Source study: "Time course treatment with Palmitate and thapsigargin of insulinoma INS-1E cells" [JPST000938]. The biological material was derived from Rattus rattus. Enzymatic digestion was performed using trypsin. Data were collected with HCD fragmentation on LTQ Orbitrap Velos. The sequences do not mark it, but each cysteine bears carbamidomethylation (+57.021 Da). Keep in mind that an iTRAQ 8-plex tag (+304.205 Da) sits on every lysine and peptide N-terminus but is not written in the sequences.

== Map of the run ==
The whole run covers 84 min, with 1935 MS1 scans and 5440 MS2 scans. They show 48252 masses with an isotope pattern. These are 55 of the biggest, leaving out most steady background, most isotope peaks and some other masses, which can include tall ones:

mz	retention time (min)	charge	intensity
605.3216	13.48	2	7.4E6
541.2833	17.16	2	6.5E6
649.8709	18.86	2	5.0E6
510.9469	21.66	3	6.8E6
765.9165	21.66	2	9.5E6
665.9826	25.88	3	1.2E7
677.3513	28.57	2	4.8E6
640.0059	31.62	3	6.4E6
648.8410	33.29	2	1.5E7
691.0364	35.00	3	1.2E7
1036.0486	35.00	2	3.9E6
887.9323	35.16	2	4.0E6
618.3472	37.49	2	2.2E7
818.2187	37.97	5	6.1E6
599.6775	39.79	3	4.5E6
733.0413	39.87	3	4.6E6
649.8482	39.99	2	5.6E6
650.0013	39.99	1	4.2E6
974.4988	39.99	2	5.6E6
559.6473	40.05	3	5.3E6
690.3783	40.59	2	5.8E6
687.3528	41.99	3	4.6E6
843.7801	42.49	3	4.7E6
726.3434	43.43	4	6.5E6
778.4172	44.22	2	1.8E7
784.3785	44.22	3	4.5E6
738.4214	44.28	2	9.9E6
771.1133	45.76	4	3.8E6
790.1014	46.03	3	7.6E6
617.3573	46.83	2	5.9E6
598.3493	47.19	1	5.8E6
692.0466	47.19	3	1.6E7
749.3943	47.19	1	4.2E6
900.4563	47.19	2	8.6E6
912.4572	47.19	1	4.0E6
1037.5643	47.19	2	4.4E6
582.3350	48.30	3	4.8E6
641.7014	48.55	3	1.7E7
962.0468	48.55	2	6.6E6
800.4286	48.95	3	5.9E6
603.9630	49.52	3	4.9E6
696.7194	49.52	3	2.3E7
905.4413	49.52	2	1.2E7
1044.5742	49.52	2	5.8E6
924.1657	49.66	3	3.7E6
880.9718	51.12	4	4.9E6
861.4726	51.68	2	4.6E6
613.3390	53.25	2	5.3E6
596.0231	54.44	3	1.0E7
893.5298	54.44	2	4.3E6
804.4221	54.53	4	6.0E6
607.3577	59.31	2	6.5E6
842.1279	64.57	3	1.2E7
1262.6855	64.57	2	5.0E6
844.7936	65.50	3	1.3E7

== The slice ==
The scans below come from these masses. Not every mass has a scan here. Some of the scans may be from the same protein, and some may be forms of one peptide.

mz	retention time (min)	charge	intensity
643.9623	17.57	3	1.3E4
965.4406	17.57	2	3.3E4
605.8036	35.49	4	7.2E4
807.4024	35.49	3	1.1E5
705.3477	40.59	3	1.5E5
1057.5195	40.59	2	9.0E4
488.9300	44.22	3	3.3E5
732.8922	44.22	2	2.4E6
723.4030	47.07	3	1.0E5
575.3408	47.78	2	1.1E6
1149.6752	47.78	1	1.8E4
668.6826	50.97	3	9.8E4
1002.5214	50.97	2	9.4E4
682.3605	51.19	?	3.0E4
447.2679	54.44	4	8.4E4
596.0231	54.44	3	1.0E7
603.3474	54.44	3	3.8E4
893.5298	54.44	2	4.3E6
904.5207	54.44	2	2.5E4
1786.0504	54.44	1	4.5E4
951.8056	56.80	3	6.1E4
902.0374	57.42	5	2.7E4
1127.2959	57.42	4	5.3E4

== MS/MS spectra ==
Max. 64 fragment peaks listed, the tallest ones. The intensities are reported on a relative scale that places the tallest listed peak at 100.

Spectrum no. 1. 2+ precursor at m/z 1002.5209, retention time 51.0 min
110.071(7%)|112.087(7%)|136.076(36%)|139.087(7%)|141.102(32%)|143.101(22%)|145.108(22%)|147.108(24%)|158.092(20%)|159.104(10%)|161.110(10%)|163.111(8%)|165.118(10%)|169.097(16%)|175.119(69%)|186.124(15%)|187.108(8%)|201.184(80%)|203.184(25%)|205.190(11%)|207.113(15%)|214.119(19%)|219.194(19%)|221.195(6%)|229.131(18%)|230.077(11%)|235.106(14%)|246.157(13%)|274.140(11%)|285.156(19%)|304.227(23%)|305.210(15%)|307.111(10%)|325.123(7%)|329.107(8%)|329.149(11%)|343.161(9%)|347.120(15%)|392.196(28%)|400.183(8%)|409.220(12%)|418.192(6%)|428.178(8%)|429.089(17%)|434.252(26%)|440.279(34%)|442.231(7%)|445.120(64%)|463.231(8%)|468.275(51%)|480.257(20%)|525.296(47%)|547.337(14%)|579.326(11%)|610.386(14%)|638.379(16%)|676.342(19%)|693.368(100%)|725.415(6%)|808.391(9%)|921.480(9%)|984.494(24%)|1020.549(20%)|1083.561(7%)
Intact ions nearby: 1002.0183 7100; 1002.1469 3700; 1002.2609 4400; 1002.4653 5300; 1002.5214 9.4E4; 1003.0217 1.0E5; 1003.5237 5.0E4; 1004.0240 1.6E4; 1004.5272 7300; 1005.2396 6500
Annotated peaks: 112.087 [immonium R-NH3] | 136.076 [immonium Y] | 158.092 [y1-NH3+] | 175.119 [y1+] | 186.124 [NV-CO internal] | 207.113 [AY-CO internal] | 214.119 [NV internal] | 229.131 [y2-NH3+] | 230.077 [DN internal] | 235.106 [AY internal] | 246.157 [y2+] | 285.156 [NVA internal] | 305.210 [cleaved tag] | 329.149 [DNV internal] | 343.161 [LDN internal] | 347.120 [SGSD internal] | 392.196 [y3-NH3+] | 400.183 [DNVA internal] | 409.220 [y3+] | 440.279 [a1+] | 442.231 [VLDN internal] | 463.231 [y4-NH3+] | 468.275 [b1+] | 480.257 [y4+] | 525.296 [b2+] | 579.326 [y5+] | 610.386 [a3+] | 638.379 [b3+] | 676.342 [y6-NH3+] | 693.368 [y6+] | 725.415 [b4+] | 808.391 [y7+] | 921.480 [y8+] | 984.494 [b7+] | 1020.549 [y9+] | 1083.561 [b8+]
Possible identities:
1. YGLSGSDVLDNVAYAR: near certain, 99%
From: DNA repair protein RAD51 homolog (Rad51, A6HPE0, Rattus norvegicus)

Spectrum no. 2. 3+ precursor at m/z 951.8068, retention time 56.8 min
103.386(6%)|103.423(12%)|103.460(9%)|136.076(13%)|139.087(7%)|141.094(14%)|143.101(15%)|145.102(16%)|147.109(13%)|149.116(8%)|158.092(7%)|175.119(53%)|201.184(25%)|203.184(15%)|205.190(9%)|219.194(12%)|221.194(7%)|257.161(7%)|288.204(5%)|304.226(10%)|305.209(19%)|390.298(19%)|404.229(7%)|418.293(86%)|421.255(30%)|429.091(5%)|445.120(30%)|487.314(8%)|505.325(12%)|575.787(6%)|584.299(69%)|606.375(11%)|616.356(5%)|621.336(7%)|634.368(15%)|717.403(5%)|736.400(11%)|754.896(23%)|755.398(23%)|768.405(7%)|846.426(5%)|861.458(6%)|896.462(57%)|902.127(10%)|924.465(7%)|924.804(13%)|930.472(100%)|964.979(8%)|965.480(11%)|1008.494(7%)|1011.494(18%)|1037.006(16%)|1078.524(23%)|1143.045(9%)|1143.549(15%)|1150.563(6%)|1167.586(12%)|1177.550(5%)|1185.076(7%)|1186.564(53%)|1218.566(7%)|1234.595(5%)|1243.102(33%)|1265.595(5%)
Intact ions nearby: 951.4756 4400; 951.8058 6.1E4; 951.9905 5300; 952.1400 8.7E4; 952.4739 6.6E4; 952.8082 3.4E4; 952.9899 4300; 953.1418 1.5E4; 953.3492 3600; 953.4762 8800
Annotated peaks: 136.076 [immonium Y] | 158.092 [y1-NH3+] | 175.119 [y1+] | 257.161 [y2-NH3+] | 305.209 [cleaved tag] | 390.298 [a1+] | 404.229 [y3-NH3+] | 418.293 [b1+] | 421.255 [y3+] | 487.314 [b2-H2O+] | 505.325 [b2+] | 575.787 [y10-NH3++] | 584.299 [y10++] | 606.375 [a3+] | 616.356 [b3-H2O+] | 621.336 [y5+] | 634.368 [b3+] | 717.403 [b4-CH4SO+] | 754.896 [y13++] | 755.398 [y13++ isotope] | 768.405 [y6+] | 861.458 [b6-CH4SO+] | 896.462 [y8+] | 930.472 [parent-CH4SO+++] | 964.979 [y16++] | 965.480 [y16++ isotope] | 1008.494 [y17++] | 1011.494 [y9+] | 1037.006 [y18++] | 1143.549 [b18-H2O++] | 1150.563 [y10-NH3+] | 1167.586 [y10+] | 1186.564 [y21-CH4SO++] | 1218.566 [y21++] | 1265.595 [y11-NH3+]
Possible identities:
1. ISEM(ox)GSYQELLDRDGAFAEFVR: near certain, 99%
From: Multidrug resistance-associated protein 1 (Abcc1, Q8CG09, Rattus norvegicus)

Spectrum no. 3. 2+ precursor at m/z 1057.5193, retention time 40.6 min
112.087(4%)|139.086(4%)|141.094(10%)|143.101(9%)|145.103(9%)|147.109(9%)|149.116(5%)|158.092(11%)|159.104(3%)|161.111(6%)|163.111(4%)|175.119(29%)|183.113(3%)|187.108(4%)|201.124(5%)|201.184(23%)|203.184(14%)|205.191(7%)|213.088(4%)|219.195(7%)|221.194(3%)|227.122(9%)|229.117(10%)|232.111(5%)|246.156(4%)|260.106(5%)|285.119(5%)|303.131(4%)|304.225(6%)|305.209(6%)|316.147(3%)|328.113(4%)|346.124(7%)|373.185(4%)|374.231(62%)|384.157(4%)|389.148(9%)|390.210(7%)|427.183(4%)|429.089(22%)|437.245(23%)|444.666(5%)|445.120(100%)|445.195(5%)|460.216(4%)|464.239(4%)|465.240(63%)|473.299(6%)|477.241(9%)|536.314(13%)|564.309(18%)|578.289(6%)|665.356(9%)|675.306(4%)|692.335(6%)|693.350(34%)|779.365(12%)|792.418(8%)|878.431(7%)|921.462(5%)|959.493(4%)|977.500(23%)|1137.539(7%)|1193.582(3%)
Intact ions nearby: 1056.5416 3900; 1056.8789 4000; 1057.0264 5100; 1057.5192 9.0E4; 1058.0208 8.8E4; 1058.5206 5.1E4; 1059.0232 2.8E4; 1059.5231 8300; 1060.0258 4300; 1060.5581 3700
Annotated peaks: 112.087 [immonium R-NH3] | 158.092 [y1-NH3+] | 175.119 [y1+] | 187.108 [VS internal] | 201.124 [VE-CO internal] | 229.117 [VE internal] | 246.156 [y2+] | 285.119 [SNT-H2O internal] | 303.131 [SNT internal] | 305.209 [cleaved tag] | 316.147 [TDV internal] | 328.113 [ETD-H2O internal] | 346.124 [ETD internal] | 373.185 [y4-NH3+] | 390.210 [y4+] | 437.245 [a1+] | 445.195 [VETD internal] | 460.216 [y5-NH3+] | 465.240 [b1+] | 477.241 [y5+] | 536.314 [a2+] | 564.309 [b2+] | 578.289 [y6+] | 665.356 [a3+] | 675.306 [y7-NH3+] | 692.335 [y7+] | 693.350 [b3+] | 779.365 [y8+] | 792.418 [b4+] | 878.431 [y9+] | 921.462 [b5+] | 959.493 [y10-H2O+] | 977.500 [y10+] | 1137.539 [b7+] | 1193.582 [y12+]
Possible identities:
1. CVEVETDVVSNTSGSAR: near certain, 99%
From: Ribosomal RNA-processing protein 42 (Exosc7, A0ABK0M8G9, Rattus norvegicus)

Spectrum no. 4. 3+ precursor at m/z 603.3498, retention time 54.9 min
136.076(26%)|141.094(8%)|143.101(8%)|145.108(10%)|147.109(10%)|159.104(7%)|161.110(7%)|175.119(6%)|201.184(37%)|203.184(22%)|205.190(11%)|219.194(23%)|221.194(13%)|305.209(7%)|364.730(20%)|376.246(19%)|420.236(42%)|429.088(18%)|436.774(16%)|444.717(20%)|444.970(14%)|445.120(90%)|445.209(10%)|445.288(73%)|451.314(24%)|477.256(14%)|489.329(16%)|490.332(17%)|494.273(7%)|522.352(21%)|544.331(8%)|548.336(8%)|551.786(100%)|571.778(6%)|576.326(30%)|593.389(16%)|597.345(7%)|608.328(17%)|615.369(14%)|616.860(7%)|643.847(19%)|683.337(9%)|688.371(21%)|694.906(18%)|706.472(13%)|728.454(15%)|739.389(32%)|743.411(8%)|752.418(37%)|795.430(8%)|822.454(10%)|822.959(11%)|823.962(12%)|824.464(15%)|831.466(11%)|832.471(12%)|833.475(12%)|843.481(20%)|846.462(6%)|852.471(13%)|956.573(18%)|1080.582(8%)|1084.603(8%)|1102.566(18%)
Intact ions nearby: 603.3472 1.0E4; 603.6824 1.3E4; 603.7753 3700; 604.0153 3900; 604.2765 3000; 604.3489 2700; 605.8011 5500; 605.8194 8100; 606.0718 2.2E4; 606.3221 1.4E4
Annotated peaks: 136.076 [immonium Y] | 305.209 [cleaved tag] | 420.236 [b1+] | 451.314 [y1+] | 477.256 [b2+] | 522.352 [y2+] | 548.336 [a3+] | 576.326 [b3+] | 593.389 [y3+] | 597.345 [parent-H2O+++] | 616.860 [y8++] | 694.906 [y10++] | 706.472 [y4+] | 739.389 [b4+] | 843.481 [y5+] | 852.471 [b5+] | 956.573 [y6+] | 1102.566 [b7+]
Possible identities:
1. DGVYILDLAAK and a sodium ion in place of a proton (+21.982 Da), position not fixed by the fragments: very likely, 90%
From: ATP-citrate synthase (Acly, P16638, Rattus norvegicus)

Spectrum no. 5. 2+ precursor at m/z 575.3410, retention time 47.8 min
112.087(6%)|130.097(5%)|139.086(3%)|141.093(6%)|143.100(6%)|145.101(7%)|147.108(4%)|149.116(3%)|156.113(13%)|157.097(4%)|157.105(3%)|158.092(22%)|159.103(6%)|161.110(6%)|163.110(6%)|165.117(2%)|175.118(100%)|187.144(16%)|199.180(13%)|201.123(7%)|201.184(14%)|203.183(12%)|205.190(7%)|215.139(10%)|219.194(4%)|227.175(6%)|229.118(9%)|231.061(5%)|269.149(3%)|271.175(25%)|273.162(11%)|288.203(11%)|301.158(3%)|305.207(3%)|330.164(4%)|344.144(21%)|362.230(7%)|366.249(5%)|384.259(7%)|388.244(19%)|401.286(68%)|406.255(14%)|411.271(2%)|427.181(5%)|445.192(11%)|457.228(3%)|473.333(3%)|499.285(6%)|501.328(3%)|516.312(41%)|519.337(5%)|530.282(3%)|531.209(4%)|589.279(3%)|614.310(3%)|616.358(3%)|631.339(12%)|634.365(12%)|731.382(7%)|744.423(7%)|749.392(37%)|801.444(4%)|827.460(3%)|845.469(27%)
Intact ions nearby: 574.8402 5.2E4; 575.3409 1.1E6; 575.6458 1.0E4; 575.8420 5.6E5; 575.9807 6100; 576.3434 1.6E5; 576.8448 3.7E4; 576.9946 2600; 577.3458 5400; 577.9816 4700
Annotated peaks: 112.087 [immonium R-NH3] | 157.105 [y1-H2O+] | 158.092 [y1-NH3+] | 175.118 [y1+] | 199.180 [LL-CO internal] | 201.123 [ID-CO internal] | 227.175 [LL internal] | 229.118 [ID internal] | 231.061 [DD internal] | 271.175 [y2-NH3+] | 288.203 [y2+] | 305.207 [cleaved tag] | 344.144 [IDD internal] | 384.259 [y3-NH3+] | 401.286 [y3+] | 406.255 [b1+] | 457.228 [IDDL internal] | 499.285 [y4-NH3+] | 501.328 [b2-H2O+] | 516.312 [y4+] | 614.310 [y5-NH3+] | 616.358 [b3-H2O+] | 631.339 [y5+] | 634.365 [b3+] | 731.382 [b4-H2O+] | 744.423 [y6+] | 749.392 [b4+]
Possible identities:
1. TIDDLLR: near certain, 99%
From: E3 ubiquitin-protein ligase RAD18 (Rad18, A0JPN0, Rattus norvegicus)

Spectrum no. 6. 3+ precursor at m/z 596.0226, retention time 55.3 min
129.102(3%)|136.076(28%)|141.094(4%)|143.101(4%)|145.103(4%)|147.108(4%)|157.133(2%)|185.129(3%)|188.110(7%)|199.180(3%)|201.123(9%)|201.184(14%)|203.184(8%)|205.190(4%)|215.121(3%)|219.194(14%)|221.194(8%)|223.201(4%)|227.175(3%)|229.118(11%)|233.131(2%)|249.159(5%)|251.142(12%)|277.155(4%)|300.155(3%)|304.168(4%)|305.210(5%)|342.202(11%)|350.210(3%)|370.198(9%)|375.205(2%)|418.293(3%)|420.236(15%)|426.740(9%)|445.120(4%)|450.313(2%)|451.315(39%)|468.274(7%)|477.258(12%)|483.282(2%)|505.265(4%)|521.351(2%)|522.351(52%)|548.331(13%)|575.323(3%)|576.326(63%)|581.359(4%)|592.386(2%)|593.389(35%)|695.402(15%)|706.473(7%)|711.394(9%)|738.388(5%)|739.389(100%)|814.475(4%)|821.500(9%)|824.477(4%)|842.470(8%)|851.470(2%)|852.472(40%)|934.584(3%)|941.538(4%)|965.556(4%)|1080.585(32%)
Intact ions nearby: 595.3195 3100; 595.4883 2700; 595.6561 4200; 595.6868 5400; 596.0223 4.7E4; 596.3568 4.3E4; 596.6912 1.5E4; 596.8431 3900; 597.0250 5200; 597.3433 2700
Against scan 4, this peptide measures about 21.98 Da lighter. Shared peaks include that scan's b2+, b3+, b4+, b5+, y1+, y2+, y3+ and y4+. Moved by the same mass: that scan's b7+ to 1080.585, y5+ to 821.500, y6+ to 934.584.
Annotated peaks: 136.076 [immonium Y] | 157.133 [LA-CO internal] | 185.129 [LA internal] | 199.180 [IL-CO internal] | 201.123 [LD-CO internal] | 227.175 [IL internal] | 229.118 [LD internal] | 249.159 [YI-CO internal] | 277.155 [YI internal] | 300.155 [DLA internal] | 305.210 [cleaved tag] | 342.202 [ILD internal] | 420.236 [b1+] | 451.315 [y1+] | 477.258 [b2+] | 505.265 [YILD internal] | 522.351 [y2+] | 548.331 [a3+] | 576.326 [b3+] | 593.389 [y3+] | 706.473 [y4+] | 711.394 [a4+] | 739.389 [b4+] | 821.500 [y5+] | 824.477 [a5+] | 852.472 [b5+] | 934.584 [y6+] | 965.556 [b6+] | 1080.585 [b7+]
Possible identities:
1. DGVYILDLAAK: near certain, 99%
From: ATP-citrate synthase (Acly, P16638, Rattus norvegicus)

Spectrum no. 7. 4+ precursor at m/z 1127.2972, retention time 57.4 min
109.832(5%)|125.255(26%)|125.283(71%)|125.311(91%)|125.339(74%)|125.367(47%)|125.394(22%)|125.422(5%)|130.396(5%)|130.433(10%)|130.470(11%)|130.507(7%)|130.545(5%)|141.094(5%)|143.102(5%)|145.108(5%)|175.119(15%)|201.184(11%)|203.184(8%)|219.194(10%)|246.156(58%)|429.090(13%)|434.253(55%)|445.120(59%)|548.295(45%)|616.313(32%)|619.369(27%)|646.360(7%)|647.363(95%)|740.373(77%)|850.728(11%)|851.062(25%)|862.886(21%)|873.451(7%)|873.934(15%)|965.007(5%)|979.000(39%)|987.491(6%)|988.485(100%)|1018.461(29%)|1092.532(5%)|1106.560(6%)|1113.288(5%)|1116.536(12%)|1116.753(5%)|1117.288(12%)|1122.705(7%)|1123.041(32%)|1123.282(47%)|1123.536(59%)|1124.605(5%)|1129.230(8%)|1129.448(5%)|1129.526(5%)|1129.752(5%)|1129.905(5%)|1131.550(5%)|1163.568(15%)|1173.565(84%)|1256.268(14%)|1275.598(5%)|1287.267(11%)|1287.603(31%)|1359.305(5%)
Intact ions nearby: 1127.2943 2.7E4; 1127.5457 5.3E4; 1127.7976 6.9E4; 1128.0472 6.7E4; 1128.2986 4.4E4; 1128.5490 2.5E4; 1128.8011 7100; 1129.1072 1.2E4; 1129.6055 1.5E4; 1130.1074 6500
Annotated peaks: 175.119 [y1+] | 246.156 [y2+] | 434.253 [b1+] | 548.295 [b2+] | 616.313 [b8++] | 619.369 [a3+] | 647.363 [b3+] | 740.373 [y6+] | 850.728 [y21+++] | 851.062 [y21+++ isotope] | 862.886 [y14++] | 873.451 [b5+] | 873.934 [b13++] | 979.000 [b15++] | 988.485 [b6+] | 1018.461 [y8+] | 1092.532 [y28+++] | 1123.041 [parent-NH3++++] | 1123.282 [parent-NH3++++ isotope] | 1123.536 [parent-NH3++++ 2nd isotope] | 1163.568 [b28+++] | 1173.565 [y30+++] | 1256.268 [b30+++] | 1275.598 [y21++] | 1287.267 [y33+++] | 1287.603 [y33+++ isotope]
Possible identities:
1. ENVPEDSRPPTGYPLPPQIFNESQYRGDYDAFFEAR: very likely, 90%
From: SH3 domain-binding glutamic acid-rich-like protein 1 (Sh3bgrl, A0A8I6GHH3, Rattus norvegicus)

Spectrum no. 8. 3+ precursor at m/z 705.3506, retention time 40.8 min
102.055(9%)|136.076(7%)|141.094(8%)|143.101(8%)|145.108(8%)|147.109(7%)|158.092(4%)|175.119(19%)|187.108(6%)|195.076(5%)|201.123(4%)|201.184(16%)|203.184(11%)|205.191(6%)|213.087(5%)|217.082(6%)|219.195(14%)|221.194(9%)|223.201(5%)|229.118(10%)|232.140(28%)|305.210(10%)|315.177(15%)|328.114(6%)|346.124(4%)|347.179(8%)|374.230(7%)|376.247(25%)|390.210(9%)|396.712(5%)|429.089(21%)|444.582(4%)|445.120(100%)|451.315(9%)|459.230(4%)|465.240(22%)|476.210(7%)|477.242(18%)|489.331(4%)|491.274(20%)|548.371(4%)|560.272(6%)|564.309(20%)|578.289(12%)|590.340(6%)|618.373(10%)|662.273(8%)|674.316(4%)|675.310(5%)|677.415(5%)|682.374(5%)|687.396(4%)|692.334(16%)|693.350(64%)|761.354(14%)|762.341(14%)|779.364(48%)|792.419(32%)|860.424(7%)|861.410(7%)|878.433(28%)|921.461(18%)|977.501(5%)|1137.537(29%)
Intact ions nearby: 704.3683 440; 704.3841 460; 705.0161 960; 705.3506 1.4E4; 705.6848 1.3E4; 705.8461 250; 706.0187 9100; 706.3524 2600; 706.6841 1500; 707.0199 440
Same neutral mass as scan 3, in a different charge state and at about the same time. The peaks in common include scan 3's y1+, y4+, y5+, y6+, y7+, y8+, y9+ and y10+.
Annotated peaks: 102.055 [immonium E] | 158.092 [y1-NH3+] | 175.119 [y1+] | 187.108 [VS internal] | 201.123 [VE-CO internal] | 217.082 [TD internal] | 229.118 [VE internal] | 305.210 [cleaved tag] | 315.177 [y3-H2O+] | 328.114 [ETD-H2O internal] | 346.124 [ETD internal] | 390.210 [y4+] | 459.230 [y5-H2O+] | 465.240 [b1+] | 477.242 [y5+] | 564.309 [b2+] | 578.289 [y6+] | 674.316 [y7-H2O+] | 675.310 [y7-NH3+] | 692.334 [y7+] | 693.350 [b3+] | 761.354 [y8-H2O+] | 762.341 [y8-NH3+] | 779.364 [y8+] | 792.419 [b4+] | 860.424 [y9-H2O+] | 861.410 [y9-NH3+] | 878.433 [y9+] | 921.461 [b5+] | 977.501 [y10+] | 1137.537 [b7+]
Possible identities:
1. CVEVETDVVSNTSGSAR: near certain, 99%
From: Ribosomal RNA-processing protein 42 (Exosc7, A0ABK0M8G9, Rattus norvegicus)

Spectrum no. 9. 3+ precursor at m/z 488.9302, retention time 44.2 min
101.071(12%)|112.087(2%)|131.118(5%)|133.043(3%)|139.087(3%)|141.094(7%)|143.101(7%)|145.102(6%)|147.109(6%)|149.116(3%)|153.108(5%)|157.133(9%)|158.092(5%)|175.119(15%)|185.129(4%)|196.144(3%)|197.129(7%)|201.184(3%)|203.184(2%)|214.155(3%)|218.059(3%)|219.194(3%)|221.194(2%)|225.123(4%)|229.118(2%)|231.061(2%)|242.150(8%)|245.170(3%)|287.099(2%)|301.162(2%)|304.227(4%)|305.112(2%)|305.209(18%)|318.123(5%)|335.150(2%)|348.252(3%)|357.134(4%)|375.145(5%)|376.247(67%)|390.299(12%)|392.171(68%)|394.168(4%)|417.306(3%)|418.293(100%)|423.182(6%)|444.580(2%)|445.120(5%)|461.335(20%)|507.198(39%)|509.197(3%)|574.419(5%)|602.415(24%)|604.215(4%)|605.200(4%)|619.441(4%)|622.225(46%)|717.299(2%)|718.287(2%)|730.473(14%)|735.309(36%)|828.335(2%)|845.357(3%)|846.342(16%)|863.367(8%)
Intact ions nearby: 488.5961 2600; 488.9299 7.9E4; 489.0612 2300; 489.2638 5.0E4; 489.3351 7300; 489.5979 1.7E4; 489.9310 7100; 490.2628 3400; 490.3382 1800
Annotated peaks: 101.071 [immonium Q] | 112.087 [immonium R-NH3] | 133.043 [immonium C(cam)] | 157.133 [AL-CO internal] | 158.092 [y1-NH3+] | 175.119 [y1+] | 185.129 [AL internal] | 214.155 [LQ-CO internal] | 218.059 [GC internal] | 229.118 [LD internal] | 231.061 [DD internal] | 242.150 [LQ internal] | 305.209 [cleaved tag] | 318.123 [y2-NH3+] | 335.150 [y2+] | 375.145 [y3-NH3+] | 390.299 [a1+] | 392.171 [y3+] | 418.293 [b1+] | 423.182 [y7-H2O++] | 461.335 [a2+] | 507.198 [y4+] | 574.419 [a3+] | 602.415 [b3+] | 604.215 [y5-H2O+] | 605.200 [y5-NH3+] | 622.225 [y5+] | 717.299 [y6-H2O+] | 718.287 [y6-NH3+] | 730.473 [b4+] | 735.309 [y6+] | 845.357 [y7-H2O+] | 846.342 [y7-NH3+] | 863.367 [y7+]
Possible identities:
1. IALQLDDGCR: near certain, 99%
From: Tether containing UBX domain for GLUT4 (Aspscr1, A6HLH6, Rattus norvegicus)

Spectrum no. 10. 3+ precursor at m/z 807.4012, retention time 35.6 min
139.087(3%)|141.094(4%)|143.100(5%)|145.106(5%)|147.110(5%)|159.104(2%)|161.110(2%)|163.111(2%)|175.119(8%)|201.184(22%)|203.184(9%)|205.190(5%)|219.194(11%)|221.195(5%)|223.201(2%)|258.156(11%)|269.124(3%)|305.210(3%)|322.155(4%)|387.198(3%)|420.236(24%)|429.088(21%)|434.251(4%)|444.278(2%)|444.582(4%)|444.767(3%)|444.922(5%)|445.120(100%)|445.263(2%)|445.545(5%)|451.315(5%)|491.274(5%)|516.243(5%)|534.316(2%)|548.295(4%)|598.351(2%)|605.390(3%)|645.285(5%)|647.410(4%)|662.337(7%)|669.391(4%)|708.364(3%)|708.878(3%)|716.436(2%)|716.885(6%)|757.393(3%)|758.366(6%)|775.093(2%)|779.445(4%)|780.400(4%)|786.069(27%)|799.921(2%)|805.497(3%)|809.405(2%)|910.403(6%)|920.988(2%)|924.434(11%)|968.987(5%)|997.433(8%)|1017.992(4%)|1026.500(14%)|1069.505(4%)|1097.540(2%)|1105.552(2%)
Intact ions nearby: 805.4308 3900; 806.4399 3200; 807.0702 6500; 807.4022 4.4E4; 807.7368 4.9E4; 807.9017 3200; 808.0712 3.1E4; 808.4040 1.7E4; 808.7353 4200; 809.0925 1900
Annotated peaks: 175.119 [y1+] | 258.156 [y2-CH4SO+] | 305.210 [cleaved tag] | 322.155 [y2+] | 387.198 [y3-CH4SO+] | 420.236 [b1+] | 491.274 [b2+] | 516.243 [y4-CH4SO+] | 548.295 [b3+] | 645.285 [y5-CH4SO+] | 662.337 [b4+] | 758.366 [y6-CH4SO+] | 786.069 [parent-CH4SO+++] | 799.921 [b9++] | 809.405 [b5+] | 920.988 [b11++] | 924.434 [b6+]
Possible identities:
1. DAGNFDQNKLEEEM(ox)R: very likely, 95%
From: Probable ATP-dependent RNA helicase DDX46 (Ddx46, Q62780, Rattus norvegicus)

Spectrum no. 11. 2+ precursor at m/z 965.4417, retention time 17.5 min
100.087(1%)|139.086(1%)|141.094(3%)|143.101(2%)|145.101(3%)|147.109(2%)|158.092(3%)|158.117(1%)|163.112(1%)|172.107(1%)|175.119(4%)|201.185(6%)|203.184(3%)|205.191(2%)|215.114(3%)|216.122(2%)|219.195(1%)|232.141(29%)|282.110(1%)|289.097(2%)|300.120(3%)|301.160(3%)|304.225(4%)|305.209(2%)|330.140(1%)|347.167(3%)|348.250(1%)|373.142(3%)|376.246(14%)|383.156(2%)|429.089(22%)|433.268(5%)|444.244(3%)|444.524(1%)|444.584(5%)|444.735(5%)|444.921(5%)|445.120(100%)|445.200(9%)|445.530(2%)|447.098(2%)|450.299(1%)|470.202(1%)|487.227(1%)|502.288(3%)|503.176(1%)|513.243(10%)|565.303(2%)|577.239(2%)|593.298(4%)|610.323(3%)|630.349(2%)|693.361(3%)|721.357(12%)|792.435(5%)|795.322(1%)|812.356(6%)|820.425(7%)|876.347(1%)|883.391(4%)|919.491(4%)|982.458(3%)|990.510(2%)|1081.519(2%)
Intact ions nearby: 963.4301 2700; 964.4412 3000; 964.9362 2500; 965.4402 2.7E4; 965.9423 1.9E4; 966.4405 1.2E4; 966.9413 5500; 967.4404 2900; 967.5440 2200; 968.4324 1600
Annotated peaks: 158.092 [y1-NH3+] | 175.119 [y1+] | 215.114 [y2-NH3+] | 232.141 [y2+] | 282.110 [PSD-H2O internal] | 300.120 [PSD internal] | 305.209 [cleaved tag] | 330.140 [y3-NH3+] | 347.167 [y3+] | 348.250 [a1+] | 376.246 [b1+] | 433.268 [b2+] | 487.227 [CQVV internal] | 565.303 [a3+] | 577.239 [y5-CH4SO+] | 593.298 [b3+] | 693.361 [a4+] | 721.357 [b4+] | 792.435 [a5+] | 820.425 [b5+] | 876.347 [y8-CH4SO+] | 919.491 [b6+]
Possible identities:
1. AGCQVVAPSDM(ox)M(ox)DGR: near certain, 99%
From: Delta-aminolevulinic acid dehydratase (Alad, P06214, Rattus norvegicus)

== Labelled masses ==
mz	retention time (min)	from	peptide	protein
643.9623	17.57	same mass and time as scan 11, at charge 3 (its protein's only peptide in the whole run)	AGCQVVAPSDM(ox)M(ox)DGR	Alad (rests on one peptide)
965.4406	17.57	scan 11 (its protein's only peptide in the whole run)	AGCQVVAPSDM(ox)M(ox)DGR	Alad (rests on one peptide)
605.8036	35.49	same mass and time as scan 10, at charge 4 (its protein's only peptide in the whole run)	DAGNFDQNKLEEEM(ox)R	Ddx46 (rests on one peptide)
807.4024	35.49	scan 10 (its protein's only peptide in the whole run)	DAGNFDQNKLEEEM(ox)R	Ddx46 (rests on one peptide)
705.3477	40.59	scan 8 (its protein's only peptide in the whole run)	CVEVETDVVSNTSGSAR	Exosc7 (rests on one peptide)
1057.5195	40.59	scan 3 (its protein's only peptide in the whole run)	CVEVETDVVSNTSGSAR	Exosc7 (rests on one peptide)
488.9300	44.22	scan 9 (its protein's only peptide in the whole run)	IALQLDDGCR	Aspscr1 (rests on one peptide)
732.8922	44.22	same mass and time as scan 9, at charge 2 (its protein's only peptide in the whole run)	IALQLDDGCR	Aspscr1 (rests on one peptide)
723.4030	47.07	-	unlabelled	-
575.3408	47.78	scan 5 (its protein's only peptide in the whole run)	TIDDLLR	Rad18 (rests on one peptide)
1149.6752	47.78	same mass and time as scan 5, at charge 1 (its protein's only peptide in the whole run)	TIDDLLR	Rad18 (rests on one peptide)
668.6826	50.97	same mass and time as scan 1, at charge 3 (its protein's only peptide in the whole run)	YGLSGSDVLDNVAYAR	Rad51 (rests on one peptide)
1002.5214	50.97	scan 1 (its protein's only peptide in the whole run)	YGLSGSDVLDNVAYAR	Rad51 (rests on one peptide)
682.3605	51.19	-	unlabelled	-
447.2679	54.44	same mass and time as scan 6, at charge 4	DGVYILDLAAK	Acly
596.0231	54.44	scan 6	DGVYILDLAAK	Acly
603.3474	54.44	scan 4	DGVYILDLAAK plus a sodium ion in place of a proton (+21.982 Da), site not determined	Acly
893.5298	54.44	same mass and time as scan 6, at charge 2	DGVYILDLAAK	Acly
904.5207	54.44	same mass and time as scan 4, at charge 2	DGVYILDLAAK, carrying a sodium ion in place of a proton (+21.982 Da) at an undetermined site	Acly
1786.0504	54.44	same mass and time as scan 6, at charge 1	DGVYILDLAAK	Acly
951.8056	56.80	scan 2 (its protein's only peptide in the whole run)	ISEM(ox)GSYQELLDRDGAFAEFVR	Abcc1 (rests on one peptide)
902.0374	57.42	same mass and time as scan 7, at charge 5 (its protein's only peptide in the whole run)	ENVPEDSRPPTGYPLPPQIFNESQYRGDYDAFFEAR	Sh3bgrl (rests on one peptide)
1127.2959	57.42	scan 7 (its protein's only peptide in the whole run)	ENVPEDSRPPTGYPLPPQIFNESQYRGDYDAFFEAR	Sh3bgrl (rests on one peptide)